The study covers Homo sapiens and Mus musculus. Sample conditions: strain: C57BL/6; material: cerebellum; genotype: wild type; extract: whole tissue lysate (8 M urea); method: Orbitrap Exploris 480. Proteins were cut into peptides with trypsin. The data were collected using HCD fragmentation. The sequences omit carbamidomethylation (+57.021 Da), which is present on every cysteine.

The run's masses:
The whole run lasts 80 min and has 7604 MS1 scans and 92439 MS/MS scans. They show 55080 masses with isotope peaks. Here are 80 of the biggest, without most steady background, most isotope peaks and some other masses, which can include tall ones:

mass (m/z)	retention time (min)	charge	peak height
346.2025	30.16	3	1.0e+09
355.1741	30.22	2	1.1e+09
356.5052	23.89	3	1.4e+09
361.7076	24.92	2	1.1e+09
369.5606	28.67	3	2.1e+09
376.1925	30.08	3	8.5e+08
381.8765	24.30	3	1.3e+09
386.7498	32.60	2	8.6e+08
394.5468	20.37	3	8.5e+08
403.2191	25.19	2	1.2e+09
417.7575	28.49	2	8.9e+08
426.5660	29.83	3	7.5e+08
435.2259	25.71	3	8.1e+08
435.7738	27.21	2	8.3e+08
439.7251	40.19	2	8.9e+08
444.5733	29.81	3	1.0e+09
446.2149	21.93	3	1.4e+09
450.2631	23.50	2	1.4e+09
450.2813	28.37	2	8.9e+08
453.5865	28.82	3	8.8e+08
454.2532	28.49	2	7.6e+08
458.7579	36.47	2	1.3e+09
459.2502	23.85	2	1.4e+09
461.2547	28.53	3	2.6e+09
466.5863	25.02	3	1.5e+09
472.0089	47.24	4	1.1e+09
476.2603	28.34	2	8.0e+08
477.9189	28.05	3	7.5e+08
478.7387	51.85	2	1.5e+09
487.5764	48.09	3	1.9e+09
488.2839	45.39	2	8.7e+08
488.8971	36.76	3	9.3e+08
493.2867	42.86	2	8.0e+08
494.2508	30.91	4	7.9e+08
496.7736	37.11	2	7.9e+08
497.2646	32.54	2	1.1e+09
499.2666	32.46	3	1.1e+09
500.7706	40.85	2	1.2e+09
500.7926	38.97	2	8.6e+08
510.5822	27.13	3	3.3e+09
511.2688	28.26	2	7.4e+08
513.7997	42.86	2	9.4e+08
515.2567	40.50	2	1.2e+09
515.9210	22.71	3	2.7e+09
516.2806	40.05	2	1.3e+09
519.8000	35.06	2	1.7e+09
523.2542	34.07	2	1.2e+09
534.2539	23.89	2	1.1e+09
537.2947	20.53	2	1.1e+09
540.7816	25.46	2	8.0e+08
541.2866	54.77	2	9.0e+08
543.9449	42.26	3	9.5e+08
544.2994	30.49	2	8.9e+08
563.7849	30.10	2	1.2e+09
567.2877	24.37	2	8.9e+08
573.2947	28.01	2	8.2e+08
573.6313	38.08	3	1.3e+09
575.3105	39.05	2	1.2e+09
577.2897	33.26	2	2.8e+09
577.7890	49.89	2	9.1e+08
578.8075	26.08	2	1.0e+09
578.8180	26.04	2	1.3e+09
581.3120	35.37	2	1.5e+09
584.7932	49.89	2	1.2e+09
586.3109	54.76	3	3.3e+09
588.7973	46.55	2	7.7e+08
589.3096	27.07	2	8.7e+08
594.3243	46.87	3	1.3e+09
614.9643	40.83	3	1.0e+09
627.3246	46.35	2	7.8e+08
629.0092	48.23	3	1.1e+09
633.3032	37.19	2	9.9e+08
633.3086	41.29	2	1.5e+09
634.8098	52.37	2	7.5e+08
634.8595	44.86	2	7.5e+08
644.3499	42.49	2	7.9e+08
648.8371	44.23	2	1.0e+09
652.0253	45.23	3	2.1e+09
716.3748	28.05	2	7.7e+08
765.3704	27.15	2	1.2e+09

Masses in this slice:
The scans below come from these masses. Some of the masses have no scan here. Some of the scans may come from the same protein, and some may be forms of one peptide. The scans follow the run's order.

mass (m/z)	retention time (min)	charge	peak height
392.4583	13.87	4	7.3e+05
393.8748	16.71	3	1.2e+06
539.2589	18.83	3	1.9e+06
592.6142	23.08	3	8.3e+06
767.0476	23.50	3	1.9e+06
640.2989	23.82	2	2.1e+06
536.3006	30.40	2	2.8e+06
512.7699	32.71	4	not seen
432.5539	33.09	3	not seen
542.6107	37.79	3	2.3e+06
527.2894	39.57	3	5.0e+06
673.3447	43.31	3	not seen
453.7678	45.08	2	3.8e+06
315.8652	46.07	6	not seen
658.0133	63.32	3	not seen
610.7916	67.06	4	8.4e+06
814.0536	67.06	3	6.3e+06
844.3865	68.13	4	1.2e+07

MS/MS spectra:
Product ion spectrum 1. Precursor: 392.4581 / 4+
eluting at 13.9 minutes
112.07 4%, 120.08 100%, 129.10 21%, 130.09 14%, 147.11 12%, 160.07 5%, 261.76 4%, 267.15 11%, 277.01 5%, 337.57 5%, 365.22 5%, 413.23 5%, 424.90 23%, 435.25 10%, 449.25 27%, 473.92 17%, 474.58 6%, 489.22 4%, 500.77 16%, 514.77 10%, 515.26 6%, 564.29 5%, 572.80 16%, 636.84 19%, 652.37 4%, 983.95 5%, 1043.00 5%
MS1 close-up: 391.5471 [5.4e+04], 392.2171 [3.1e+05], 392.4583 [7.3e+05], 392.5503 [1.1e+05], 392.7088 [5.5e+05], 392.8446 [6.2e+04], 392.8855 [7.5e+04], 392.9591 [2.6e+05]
Peak identities: nothing assigned
Likeliest peptide: unidentified

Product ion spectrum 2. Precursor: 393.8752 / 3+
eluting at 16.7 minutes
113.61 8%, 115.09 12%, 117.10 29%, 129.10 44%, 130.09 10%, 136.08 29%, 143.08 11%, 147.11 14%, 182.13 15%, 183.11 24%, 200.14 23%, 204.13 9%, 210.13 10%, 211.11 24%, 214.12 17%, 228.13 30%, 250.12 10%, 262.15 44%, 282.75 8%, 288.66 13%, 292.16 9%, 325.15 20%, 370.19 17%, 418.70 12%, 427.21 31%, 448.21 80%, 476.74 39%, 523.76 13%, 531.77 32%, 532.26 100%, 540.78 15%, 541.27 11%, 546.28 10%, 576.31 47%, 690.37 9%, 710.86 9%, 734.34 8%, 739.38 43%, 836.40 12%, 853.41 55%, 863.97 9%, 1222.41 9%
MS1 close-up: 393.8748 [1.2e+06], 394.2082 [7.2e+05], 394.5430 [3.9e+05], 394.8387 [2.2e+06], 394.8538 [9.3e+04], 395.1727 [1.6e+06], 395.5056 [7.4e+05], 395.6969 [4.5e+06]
Peak identities: 262.15: y2, 448.21: y4, 576.31: y5, 288.66: y5 2+, 739.38: y6, 370.19: y6 2+, 853.41: y7, 427.21: y7 2+, 476.74: y8 2+, 540.78: y9 2+, 228.13: b2, 836.40: y7-NH3, 418.70: y7-NH3 2+, 531.77: y9-H2O 2+, 532.26: y9-NH3 2+, 210.13: b2-H2O, 211.11: b2-NH3, 200.14: a2, 214.12: int. VN, 292.16: int. YK, 136.08: Y immonium
Likeliest peptide: VQVNYKGESR [0.99]
Protein: Heat shock 70 kDa protein 1A (Hspa1a, Q61696) (or a close relative)

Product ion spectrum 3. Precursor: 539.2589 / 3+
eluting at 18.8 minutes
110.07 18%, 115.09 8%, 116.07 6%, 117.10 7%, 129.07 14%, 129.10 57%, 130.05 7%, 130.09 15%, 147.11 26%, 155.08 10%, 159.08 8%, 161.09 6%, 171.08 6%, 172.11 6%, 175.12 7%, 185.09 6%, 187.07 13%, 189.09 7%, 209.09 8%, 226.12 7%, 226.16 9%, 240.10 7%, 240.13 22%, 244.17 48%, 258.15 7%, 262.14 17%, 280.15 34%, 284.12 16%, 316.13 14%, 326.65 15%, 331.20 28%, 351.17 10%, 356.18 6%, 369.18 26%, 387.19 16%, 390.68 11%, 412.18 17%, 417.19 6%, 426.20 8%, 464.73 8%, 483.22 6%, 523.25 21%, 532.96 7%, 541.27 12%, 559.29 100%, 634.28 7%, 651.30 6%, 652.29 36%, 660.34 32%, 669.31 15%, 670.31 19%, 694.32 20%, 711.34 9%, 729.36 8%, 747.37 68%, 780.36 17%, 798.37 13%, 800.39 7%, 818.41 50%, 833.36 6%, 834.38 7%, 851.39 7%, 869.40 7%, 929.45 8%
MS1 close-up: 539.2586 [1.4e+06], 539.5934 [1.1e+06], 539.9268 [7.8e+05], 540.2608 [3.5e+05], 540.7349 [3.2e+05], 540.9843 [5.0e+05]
Peak identities: 147.11: y1, 244.17: y2, 331.20: y3, 559.29: y5, 280.15: y5 2+, 660.34: y6, 747.37: y7, 818.41: y8, 258.15: b2, 387.19: b3, 670.31: b6, 798.37: b7, 869.40: b8, 129.10: y1-H2O, 130.09: y1-NH3, 226.16: y2-H2O, 729.36: y7-H2O, 800.39: y8-H2O, 929.45: y9-NH3, 464.73: y9-H2O 2+, 240.13: b2-H2O, 369.18: b3-H2O, 185.09: b3-H2O 2+, 523.25: b5-H2O, 652.29: b6-H2O, 326.65: b6-H2O 2+, 780.36: b7-H2O, 390.68: b7-H2O 2+, 851.39: b8-H2O, 426.20: b8-H2O 2+, 634.28: b12-H2O 2+, 155.08: int. PG, 159.08: int. AS, 161.09: int. ST-CO, 171.08: int. ST-H2O, 187.07: int. GE, 189.09: int. ST, 284.12: int. EPG, 316.13: int. PMS, 412.18: int. PGEQ, 483.22: int. PGEQA
Likeliest peptide: EKEPGEQASTPMSPK [0.99]
Protein: Huntingtin (Htt, P42859)

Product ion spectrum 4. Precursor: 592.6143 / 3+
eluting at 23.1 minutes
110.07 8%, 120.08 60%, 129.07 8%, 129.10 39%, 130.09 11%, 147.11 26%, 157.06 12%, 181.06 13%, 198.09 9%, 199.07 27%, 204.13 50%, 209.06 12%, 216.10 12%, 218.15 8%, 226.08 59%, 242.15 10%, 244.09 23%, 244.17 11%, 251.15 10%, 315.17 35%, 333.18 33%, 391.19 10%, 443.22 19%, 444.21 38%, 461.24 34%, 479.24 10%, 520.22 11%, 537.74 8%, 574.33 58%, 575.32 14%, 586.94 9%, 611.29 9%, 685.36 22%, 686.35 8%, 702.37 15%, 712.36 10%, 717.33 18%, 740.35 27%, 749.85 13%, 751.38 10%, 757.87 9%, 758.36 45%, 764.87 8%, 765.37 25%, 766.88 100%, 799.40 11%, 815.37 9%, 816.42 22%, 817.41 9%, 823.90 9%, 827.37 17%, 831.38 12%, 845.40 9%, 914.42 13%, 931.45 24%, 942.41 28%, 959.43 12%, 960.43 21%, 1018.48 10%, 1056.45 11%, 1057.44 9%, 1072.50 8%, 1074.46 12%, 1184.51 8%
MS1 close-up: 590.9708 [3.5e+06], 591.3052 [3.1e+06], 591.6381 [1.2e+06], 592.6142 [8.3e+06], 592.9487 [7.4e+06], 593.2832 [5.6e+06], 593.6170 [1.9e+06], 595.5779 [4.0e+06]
Peak identities: 147.11: y1, 204.13: y2, 333.18: y3, 461.24: y4, 574.33: y5, 702.37: y6, 816.42: y7, 931.45: y8, 1018.48: y9, 766.88: y13 2+, 823.90: y14 2+, 244.09: b2, 611.29: b5, 758.36: b6, 845.40: b7, 960.43: b8, 1074.46: b9, 537.74: b9 2+, 815.37: b14 2+, 129.10: y1-H2O, 130.09: y1-NH3, 315.17: y3-H2O, 443.22: y4-H2O, 444.21: y4-NH3, 685.36: y6-NH3, 799.40: y7-NH3, 914.42: y8-NH3, 757.87: y13-H2O 2+, 226.08: b2-H2O, 479.24: b4-H2O, 740.35: b6-H2O, 827.37: b7-H2O, 942.41: b8-H2O, 1056.45: b9-H2O, 1057.44: b9-NH3, 1184.51: b10-H2O, 216.10: a2, 586.94: parent-NH3 3+, 242.15: int. QL, 717.33: int. PRNFSD, 120.08: F immonium
Likeliest peptide: ENPRNFSDNQLQEGK [0.99]
Protein: Transgelin-2 (Tagln2, Q9WVA4)

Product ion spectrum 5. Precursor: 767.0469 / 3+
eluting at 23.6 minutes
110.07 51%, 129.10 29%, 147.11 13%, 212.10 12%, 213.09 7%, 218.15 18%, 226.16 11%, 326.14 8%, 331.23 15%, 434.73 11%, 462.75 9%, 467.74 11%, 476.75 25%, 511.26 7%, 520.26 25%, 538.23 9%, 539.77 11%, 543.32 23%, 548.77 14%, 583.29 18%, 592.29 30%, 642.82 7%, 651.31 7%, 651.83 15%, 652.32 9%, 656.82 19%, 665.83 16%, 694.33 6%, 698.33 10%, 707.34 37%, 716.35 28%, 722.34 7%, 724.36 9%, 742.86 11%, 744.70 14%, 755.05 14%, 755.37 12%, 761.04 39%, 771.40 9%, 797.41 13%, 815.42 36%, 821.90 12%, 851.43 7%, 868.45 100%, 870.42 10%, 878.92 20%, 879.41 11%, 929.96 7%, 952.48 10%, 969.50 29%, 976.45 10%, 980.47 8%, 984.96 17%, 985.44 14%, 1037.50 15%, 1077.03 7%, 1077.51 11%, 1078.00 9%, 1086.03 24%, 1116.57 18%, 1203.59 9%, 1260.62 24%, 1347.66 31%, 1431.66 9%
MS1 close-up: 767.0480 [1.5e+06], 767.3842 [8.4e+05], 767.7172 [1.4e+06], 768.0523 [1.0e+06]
Peak identities: 147.11: y1, 218.15: y2, 331.23: y3, 543.32: y5, 771.40: y7, 868.45: y8, 434.73: y8 2+, 969.50: y9, 1116.57: y10, 1203.59: y11, 1260.62: y12, 1347.66: y13, 742.86: y14 2+, 929.96: y18 2+, 980.47: y19 2+, 1037.50: y20 2+, 1086.03: y21 2+, 724.36: y21 3+, 226.16: b2, 815.42: b8, 952.48: b9, 476.75: b9 2+, 520.26: b10 2+, 548.77: b11 2+, 592.29: b12 2+, 665.83: b13 2+, 1431.66: b14, 716.35: b14 2+, 821.90: b16 2+, 878.92: b17 2+, 984.96: b19 2+, 1077.03: b21 2+, 129.10: y1-H2O, 851.43: y8-NH3, 1077.51: y21-NH3 2+, 797.41: b8-H2O, 467.74: b9-H2O 2+, 511.26: b10-H2O 2+, 539.77: b11-H2O 2+, 583.29: b12-H2O 2+, 656.82: b13-H2O 2+, 707.34: b14-H2O 2+, 870.42: b17-NH3 2+, 976.45: b19-NH3 2+, 761.04: parent-H2O 3+, 212.10: int. PN, 213.09: int. PD, 326.14: int. TSH, 538.23: int. PNNPD, 651.31: int. PNNPDL, 110.07: H immonium
Likeliest peptide: KPNTVSTSHSGSFTPNNPDLAK [0.99]
Protein: Rap1 GTPase-activating protein 1 (Rap1gap, A2ALS5)

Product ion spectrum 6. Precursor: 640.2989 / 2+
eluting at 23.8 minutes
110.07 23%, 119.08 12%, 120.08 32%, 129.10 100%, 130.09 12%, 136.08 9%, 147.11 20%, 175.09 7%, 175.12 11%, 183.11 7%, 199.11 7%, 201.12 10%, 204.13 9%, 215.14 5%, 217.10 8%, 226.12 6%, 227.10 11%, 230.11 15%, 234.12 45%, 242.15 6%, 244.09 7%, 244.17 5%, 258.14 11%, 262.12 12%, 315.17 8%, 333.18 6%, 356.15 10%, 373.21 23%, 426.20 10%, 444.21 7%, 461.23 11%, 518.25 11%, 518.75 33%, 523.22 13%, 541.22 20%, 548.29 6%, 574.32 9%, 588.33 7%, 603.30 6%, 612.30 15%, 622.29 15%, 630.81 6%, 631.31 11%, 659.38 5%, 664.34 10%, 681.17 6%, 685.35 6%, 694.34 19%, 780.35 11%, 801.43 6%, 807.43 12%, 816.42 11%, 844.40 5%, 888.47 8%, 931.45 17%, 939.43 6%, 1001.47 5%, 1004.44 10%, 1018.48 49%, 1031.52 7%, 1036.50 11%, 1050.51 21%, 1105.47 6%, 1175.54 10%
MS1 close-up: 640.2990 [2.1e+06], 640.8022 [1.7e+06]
Against scan 4, the neutral mass is about 496.24 Da lighter. The peaks in common include that scan's y1, y2, y3, y4, y5, y7, y8 and y9. Moved by the same mass: scan 4's b6 to 262.12 (b2 here).
Peak identities: 147.11: y1, 204.13: y2, 333.18: y3, 461.23: y4, 574.32: y5, 816.42: y7, 931.45: y8, 1018.48: y9, 262.12: b2, 129.10: y1-H2O, 130.09: y1-NH3, 315.17: y3-H2O, 444.21: y4-NH3, 685.35: y6-NH3, 1001.47: y9-NH3, 234.12: a2, 120.08: F immonium
Likeliest peptide: NFSDNQLQEGK [0.99]
Protein: Transgelin-2 (Tagln2, Q9WVA4)

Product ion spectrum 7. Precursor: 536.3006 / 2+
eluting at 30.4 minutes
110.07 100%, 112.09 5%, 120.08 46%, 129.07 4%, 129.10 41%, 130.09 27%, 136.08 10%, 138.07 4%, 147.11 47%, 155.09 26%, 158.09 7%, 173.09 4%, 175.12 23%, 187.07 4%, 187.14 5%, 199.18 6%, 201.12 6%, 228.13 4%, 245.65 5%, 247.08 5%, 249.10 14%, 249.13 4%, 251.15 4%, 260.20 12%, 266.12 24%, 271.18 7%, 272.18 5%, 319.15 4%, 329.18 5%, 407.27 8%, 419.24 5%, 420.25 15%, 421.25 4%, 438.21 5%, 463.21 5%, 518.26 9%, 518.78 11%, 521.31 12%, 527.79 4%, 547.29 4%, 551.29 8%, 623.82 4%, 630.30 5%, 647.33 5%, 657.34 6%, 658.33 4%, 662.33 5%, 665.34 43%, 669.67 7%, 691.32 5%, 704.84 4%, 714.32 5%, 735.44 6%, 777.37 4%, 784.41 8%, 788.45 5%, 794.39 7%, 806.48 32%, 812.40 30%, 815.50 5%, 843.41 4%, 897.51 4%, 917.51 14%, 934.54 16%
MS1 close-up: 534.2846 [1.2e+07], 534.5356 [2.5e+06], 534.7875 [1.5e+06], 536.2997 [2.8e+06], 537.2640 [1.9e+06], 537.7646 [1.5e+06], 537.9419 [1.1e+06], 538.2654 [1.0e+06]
Peak identities: 147.11: y1, 260.20: y2, 407.27: y3, 521.31: y4, 735.44: y6, 806.48: y7, 934.54: y8, 266.12: b2, 438.21: b4, 551.29: b5, 665.34: b6, 812.40: b7, 129.10: y1-H2O, 130.09: y1-NH3, 917.51: y8-NH3, 249.10: b2-NH3, 319.15: b3-H2O, 647.33: b6-H2O, 794.39: b7-H2O, 784.41: a7, 527.79: parent-NH3 2+, 173.09: int. AT, 228.13: int. IN, 329.18: int. TIN, 110.07: H immonium, 120.08: F immonium
Likeliest peptide: HQATINFLK [0.99]
Protein: Leucine zipper protein 2 (Luzp2, Q8BGY3)

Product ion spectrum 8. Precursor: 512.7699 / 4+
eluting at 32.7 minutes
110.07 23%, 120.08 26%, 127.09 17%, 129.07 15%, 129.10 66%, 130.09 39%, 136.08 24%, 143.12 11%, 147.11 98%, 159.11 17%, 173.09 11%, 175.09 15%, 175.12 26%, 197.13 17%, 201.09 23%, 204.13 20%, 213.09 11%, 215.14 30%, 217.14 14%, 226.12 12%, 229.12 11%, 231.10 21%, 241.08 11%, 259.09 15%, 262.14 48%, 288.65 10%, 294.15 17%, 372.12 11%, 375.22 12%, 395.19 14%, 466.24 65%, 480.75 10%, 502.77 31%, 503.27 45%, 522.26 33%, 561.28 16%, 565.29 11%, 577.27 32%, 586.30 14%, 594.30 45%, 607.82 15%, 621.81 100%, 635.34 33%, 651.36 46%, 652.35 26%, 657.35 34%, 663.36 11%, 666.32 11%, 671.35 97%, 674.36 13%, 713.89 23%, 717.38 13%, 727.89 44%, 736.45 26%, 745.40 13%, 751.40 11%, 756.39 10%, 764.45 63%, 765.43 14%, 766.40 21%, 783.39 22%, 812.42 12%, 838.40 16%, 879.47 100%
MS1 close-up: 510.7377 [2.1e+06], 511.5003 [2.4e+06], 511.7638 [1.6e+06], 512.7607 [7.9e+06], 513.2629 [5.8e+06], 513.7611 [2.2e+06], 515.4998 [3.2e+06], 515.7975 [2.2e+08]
Peak identities: 175.12: y1, 466.24: y4, 594.30: y5, 586.30: b5, 621.81: b11 2+, 671.35: b12 2+, 727.89: b13 2+, 577.27: y5-NH3, 288.65: y5-H2O 2+, 652.35: y11-NH3 2+, 766.40: y14-H2O 2+, 120.08: F immonium
Likeliest peptide: NRVESAAQRTEVLQGFSR [0.90]
Protein: Rap1 GTPase-activating protein 1 (Rap1gap, A2ALS5)

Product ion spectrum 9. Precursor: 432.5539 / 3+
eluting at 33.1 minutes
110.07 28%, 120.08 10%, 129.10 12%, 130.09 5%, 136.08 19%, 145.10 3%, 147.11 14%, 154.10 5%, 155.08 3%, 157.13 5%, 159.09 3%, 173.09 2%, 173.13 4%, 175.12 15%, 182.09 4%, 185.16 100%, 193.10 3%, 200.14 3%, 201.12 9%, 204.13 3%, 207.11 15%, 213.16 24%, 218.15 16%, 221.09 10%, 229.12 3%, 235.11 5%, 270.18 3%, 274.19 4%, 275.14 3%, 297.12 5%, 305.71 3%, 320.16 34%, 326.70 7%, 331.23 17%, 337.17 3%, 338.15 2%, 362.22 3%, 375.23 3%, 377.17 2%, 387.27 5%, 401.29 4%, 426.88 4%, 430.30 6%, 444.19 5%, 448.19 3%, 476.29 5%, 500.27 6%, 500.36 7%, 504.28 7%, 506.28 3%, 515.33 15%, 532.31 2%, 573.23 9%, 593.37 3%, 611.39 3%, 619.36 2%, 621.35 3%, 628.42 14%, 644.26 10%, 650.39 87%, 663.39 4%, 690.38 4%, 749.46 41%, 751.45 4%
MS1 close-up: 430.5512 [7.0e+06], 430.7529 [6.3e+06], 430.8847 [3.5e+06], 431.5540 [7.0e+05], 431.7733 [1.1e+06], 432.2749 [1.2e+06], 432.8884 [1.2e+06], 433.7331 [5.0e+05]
Peak identities: 175.12: y1, 401.29: y3, 515.33: y4, 326.70: y5 2+, 362.22: y6 2+, 500.27: y8 2+, 297.12: b3, 444.19: b4, 573.23: b5, 644.26: b6, 448.19: b8 2+, 182.09: b2-H2O, 426.88: parent-NH3 3+, 110.07: H immonium, 120.08: F immonium
Likeliest peptide: QAD[-18.0106]FEAHNILR [0.80] / QADFE[-18.0106]AHNILR [0.05]
Too few site-determining ions to place the modification firmly.
Protein: GMP synthase [glutamine-hydrolyzing] (Gmps, Q3THK7)

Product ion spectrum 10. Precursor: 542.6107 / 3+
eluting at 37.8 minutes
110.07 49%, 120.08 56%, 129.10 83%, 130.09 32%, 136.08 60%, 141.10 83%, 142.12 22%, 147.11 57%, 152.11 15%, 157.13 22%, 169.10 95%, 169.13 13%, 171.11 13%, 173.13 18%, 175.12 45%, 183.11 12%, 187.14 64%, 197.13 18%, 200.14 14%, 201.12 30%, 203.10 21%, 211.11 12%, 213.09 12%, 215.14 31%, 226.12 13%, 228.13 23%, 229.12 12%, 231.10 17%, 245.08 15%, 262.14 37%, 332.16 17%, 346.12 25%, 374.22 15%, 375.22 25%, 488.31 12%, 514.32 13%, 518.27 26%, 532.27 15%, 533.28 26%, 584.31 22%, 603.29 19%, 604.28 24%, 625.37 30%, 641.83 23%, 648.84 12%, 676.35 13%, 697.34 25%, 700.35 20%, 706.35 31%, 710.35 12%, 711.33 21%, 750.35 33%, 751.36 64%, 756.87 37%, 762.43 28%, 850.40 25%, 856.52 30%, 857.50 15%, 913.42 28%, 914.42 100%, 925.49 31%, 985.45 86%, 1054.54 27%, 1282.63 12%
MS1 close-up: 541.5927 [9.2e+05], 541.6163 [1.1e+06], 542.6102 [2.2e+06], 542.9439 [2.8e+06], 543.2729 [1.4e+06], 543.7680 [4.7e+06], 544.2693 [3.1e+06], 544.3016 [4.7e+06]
Peak identities: 147.11: y1, 262.14: y2, 375.22: y3, 488.31: y4, 625.37: y5, 762.43: y6, 925.49: y7, 1054.54: y8, 584.31: y9 2+, 1282.63: y10, 641.83: y10 2+, 706.35: y11 2+, 756.87: y12 2+, 215.14: b2, 129.10: y1-H2O, 130.09: y1-NH3, 697.34: y11-H2O 2+, 197.13: b2-H2O, 187.14: a2, 346.12: int. TED, 110.07: H immonium, 136.08: Y immonium
Likeliest peptide: LTEDLEYHHLLDK [0.99]
Protein: Oxysterol-binding protein 2 (Osbp2, Q5QNQ6)

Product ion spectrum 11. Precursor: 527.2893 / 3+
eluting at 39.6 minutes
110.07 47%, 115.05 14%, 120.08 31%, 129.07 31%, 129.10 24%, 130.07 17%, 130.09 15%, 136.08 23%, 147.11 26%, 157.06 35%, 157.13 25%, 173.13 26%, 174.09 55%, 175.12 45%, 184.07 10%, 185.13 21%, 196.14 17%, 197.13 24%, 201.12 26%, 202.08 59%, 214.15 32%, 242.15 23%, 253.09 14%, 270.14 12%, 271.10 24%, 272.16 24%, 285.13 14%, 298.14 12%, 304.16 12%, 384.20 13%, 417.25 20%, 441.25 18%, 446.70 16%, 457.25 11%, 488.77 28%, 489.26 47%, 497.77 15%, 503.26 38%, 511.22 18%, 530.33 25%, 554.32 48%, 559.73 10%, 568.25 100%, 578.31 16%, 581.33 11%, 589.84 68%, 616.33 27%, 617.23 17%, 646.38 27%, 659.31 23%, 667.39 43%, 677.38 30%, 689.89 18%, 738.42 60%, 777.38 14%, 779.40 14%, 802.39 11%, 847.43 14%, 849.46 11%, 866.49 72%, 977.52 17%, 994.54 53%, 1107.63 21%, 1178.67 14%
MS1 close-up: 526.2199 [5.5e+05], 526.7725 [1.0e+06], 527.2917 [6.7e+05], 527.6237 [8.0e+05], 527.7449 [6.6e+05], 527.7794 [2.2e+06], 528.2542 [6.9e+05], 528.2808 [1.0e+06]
Peak identities: 175.12: y1, 304.16: y2, 417.25: y3, 530.33: y4, 667.39: y5, 738.42: y6, 866.49: y7, 994.54: y8, 497.77: y8 2+, 1107.63: y9, 554.32: y9 2+, 1178.67: y10, 589.84: y10 2+, 646.38: y11 2+, 689.89: y12 2+, 202.08: b2, 849.46: y7-NH3, 977.52: y8-NH3, 488.77: y8-H2O 2+, 489.26: y8-NH3 2+, 581.33: y10-NH3 2+, 184.07: b2-H2O, 271.10: b3-H2O, 174.09: a2, 157.13: int. LA-CO, 173.13: int. SL-CO, 185.13: int. LA, 201.12: int. SL, 214.15: int. LQ-CO, 242.15: int. LQ, 272.16: int. SLA, 110.07: H immonium
Likeliest peptide: NSSLALQQAHLLER [0.99]
Protein: Huntingtin (Htt, P42859)

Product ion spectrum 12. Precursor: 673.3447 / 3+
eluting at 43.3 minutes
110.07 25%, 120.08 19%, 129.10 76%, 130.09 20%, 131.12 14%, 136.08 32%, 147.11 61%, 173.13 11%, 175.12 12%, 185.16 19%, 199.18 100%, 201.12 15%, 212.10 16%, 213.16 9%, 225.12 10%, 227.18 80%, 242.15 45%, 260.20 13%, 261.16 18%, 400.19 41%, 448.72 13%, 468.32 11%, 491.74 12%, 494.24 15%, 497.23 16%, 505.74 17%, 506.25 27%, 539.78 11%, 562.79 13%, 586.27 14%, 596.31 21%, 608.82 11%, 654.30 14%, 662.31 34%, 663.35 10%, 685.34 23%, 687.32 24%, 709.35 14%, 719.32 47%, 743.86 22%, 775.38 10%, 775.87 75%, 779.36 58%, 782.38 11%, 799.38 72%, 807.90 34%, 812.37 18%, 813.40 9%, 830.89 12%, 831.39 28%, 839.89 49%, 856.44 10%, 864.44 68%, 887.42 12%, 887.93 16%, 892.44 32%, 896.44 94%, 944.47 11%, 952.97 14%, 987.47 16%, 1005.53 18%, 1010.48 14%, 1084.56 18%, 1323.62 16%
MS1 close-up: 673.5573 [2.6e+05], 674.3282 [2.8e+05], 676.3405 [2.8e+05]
Peak identities: 147.11: y1, 812.37: y7, 1323.62: y11, 662.31: y11 2+, 719.32: y12 2+, 775.87: y13 2+, 839.89: y14 2+, 896.44: y15 2+, 952.97: y16 2+, 227.18: b2, 468.32: b4, 129.10: y1-H2O, 130.09: y1-NH3, 687.32: y12-CH4SO 2+, 743.86: y13-CH4SO 2+, 807.90: y14-CH4SO 2+, 830.89: y14-H2O 2+, 831.39: y14-NH3 2+, 864.44: y15-CH4SO 2+, 887.42: y15-H2O 2+, 887.93: y15-NH3 2+, 944.47: y16-NH3 2+, 199.18: a2, 212.10: int. NP, 242.15: int. LQ, 136.08: Y immonium
Likeliest peptide: LLLQINPEREPGNM[+15.9949]SYK [0.90]
Protein: Huntingtin (Htt, P42859)

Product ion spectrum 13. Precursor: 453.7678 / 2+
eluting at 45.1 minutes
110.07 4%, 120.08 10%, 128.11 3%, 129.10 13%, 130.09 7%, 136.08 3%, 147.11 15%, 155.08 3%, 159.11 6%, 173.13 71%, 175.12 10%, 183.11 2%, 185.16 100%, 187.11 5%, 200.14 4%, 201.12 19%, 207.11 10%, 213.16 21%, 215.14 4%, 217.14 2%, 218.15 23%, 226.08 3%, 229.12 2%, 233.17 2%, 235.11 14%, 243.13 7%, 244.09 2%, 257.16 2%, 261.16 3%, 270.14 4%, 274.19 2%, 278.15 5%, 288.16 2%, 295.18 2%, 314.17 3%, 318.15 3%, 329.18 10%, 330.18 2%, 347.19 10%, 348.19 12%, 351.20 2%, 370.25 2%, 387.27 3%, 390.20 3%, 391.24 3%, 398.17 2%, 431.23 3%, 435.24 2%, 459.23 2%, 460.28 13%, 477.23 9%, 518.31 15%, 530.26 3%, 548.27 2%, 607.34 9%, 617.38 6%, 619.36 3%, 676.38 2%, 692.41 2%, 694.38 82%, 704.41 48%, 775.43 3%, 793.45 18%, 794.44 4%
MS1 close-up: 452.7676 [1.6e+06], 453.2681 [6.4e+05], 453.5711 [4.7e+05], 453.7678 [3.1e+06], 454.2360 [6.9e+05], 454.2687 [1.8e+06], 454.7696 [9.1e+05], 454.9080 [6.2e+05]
Peak identities: 147.11: y1, 218.15: y2, 347.19: y3, 460.28: y4, 607.34: y5, 694.38: y6, 793.45: y7, 213.16: b2, 129.10: y1-H2O, 130.09: y1-NH3, 200.14: y2-H2O, 201.12: y2-NH3, 329.18: y3-H2O, 775.43: y7-H2O, 185.16: a2, 159.11: int. VS-CO, 187.11: int. VS, 207.11: int. SF-CO, 215.14: int. LE-CO, 235.11: int. SF, 243.13: int. LE, 314.17: int. LEA, 330.18: int. SFL-H2O, 348.19: int. SFL, 390.20: int. FLE, 477.23: int. SFLE, 120.08: F immonium
Likeliest peptide: LVSFLEAK [0.99]
Protein: Huntingtin (Htt, P42859)

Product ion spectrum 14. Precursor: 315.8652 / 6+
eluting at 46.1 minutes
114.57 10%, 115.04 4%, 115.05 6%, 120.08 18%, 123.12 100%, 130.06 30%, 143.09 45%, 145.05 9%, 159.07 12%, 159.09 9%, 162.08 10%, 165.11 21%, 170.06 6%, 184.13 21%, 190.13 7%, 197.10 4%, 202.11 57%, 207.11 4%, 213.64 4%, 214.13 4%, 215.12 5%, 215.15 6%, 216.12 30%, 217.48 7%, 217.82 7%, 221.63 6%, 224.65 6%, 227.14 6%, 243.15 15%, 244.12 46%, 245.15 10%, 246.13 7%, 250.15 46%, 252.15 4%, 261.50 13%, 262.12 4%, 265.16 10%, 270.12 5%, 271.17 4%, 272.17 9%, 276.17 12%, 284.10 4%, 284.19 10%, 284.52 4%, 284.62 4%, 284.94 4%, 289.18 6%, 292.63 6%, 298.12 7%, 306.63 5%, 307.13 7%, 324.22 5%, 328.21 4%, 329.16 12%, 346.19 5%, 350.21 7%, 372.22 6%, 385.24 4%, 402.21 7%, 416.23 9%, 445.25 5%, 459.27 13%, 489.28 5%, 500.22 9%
Peak identities: nothing assigned
Likeliest peptide: unidentified

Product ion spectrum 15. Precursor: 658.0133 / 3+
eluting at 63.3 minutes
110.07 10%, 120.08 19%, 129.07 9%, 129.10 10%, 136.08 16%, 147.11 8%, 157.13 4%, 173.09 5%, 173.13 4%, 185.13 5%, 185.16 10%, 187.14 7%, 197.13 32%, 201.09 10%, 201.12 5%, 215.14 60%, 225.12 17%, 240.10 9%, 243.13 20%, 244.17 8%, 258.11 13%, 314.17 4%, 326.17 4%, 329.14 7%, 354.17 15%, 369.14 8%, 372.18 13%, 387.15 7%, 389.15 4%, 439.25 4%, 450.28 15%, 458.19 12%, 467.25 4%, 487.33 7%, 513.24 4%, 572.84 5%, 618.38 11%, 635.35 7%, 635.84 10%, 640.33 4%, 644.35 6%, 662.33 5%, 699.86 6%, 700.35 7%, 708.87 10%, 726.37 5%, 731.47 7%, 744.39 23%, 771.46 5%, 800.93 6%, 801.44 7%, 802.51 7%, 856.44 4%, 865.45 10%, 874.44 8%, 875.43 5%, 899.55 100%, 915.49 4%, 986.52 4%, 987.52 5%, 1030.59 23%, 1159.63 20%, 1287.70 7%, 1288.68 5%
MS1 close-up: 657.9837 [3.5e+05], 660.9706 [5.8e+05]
Peak identities: 147.11: y1, 487.33: y4, 618.38: y5, 731.47: y6, 802.51: y7, 899.55: y8, 450.28: y8 2+, 1030.59: y9, 1159.63: y10, 1287.70: y11, 644.35: y11 2+, 708.87: y12 2+, 744.39: y13 2+, 800.93: y14 2+, 865.45: y15 2+, 243.13: b2, 372.18: b3, 129.10: y1-H2O, 635.35: y11-H2O 2+, 635.84: y11-NH3 2+, 699.86: y12-H2O 2+, 700.35: y12-NH3 2+, 856.44: y15-H2O 2+, 225.12: b2-H2O, 354.17: b3-H2O, 467.25: b4-H2O, 215.14: a2, 986.52: parent 2+, 157.13: int. IA-CO, 173.09: int. AE-CO, 185.13: int. IA, 201.09: int. AE, 240.10: int. EQ-H2O, 258.11: int. EQ, 314.17: int. EIA, 329.14: int. AEQ, 369.14: int. EQE-H2O, 387.15: int. EQE, 389.15: int. QEM, 458.19: int. AEQE, 801.44: y14 2+ isotope
Likeliest peptide: EIEIAEQEMPALMALRK [0.99]
Protein: Putative adenosylhomocysteinase 3 (Ahcyl2, Q68FL4)

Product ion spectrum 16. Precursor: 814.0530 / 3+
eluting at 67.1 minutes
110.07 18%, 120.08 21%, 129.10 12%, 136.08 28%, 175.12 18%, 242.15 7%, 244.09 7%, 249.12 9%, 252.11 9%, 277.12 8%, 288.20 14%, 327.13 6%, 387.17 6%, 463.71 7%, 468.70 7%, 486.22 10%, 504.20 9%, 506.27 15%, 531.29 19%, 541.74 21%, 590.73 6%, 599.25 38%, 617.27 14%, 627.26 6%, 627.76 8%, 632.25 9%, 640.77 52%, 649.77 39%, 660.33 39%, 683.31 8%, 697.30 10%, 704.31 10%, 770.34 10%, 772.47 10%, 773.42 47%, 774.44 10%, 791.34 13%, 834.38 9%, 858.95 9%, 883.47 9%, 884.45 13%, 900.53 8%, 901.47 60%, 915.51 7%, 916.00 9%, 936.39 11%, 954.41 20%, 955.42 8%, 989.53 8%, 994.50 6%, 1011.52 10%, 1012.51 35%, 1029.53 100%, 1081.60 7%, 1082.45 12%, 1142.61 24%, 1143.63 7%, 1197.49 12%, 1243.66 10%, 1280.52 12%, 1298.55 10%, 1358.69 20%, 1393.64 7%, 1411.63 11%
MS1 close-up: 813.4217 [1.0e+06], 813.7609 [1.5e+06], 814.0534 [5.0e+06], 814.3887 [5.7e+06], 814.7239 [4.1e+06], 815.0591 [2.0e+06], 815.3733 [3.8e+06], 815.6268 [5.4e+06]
Peak identities: 175.12: y1, 288.20: y2, 531.29: y4, 660.33: y5, 901.47: y7, 1029.53: y8, 1142.61: y9, 1243.66: y10, 1358.69: y11, 252.11: b2, 504.20: b4, 617.27: b5, 704.31: b6, 791.34: b7, 954.41: b8, 541.74: b9 2+, 1197.49: b10, 599.25: b10 2+, 1298.55: b11, 649.77: b11 2+, 1411.63: b12, 770.34: b13 2+, 884.45: y7-NH3, 1011.52: y8-H2O, 1012.51: y8-NH3, 506.27: y8-H2O 2+, 387.17: b7-H2O 2+, 936.39: b8-H2O, 468.70: b8-H2O 2+, 590.73: b10-NH3 2+, 1280.52: b11-H2O, 640.77: b11-H2O 2+, 242.15: int. IQ, 244.09: int. QD, 486.22: int. LENE, 110.07: H immonium, 136.08: Y immonium
Likeliest peptide: HNHDLSSYQDTIQQLENELR [0.99]
Protein: Neurofilament medium polypeptide (Nefm, P08553)

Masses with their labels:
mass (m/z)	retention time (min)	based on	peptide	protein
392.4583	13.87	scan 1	unassigned	-
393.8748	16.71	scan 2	VQVNYKGESR	Hspa1a (or a close relative)
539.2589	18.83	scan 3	EKEPGEQASTPMSPK	Htt
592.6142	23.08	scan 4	ENPRNFSDNQLQEGK	Tagln2
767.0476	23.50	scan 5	KPNTVSTSHSGSFTPNNPDLAK	Rap1gap
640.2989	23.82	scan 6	NFSDNQLQEGK	Tagln2
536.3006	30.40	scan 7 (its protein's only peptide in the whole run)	HQATINFLK	Luzp2 (rests on one peptide)
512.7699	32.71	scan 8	NRVESAAQRTEVLQGFSR	Rap1gap
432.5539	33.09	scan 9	QAD[-18.0106]FEAHNILR (site uncertain)	Gmps
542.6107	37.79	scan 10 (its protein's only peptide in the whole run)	LTEDLEYHHLLDK	Osbp2 (rests on one peptide)
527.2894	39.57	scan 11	NSSLALQQAHLLER	Htt
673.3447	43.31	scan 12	LLLQINPEREPGNM[+15.9949]SYK	Htt
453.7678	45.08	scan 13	LVSFLEAK	Htt
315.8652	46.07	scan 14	unassigned	-
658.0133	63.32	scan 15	EIEIAEQEMPALMALRK	Ahcyl2
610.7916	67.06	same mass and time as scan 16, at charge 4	HNHDLSSYQDTIQQLENELR	Nefm
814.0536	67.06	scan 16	HNHDLSSYQDTIQQLENELR	Nefm
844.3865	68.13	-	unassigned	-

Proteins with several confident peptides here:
- Scans 3, 11, 12 and 13: 4 peptides of Huntingtin (Htt, P42859). These scans cover residues 599-612, 859-866, 1167-1181 and 2574-2590 of its 3119 residues.
- Scans 4 and 6: 2 peptides of Transgelin-2 (Tagln2, Q9WVA4). These scans cover residues 157-171 of its 199 residues.
- Scans 5 and 8: 2 peptides of Rap1 GTPase-activating protein 1 (Rap1gap, A2ALS5). These scans cover residues 451-472 and 550-567 of its 663 residues.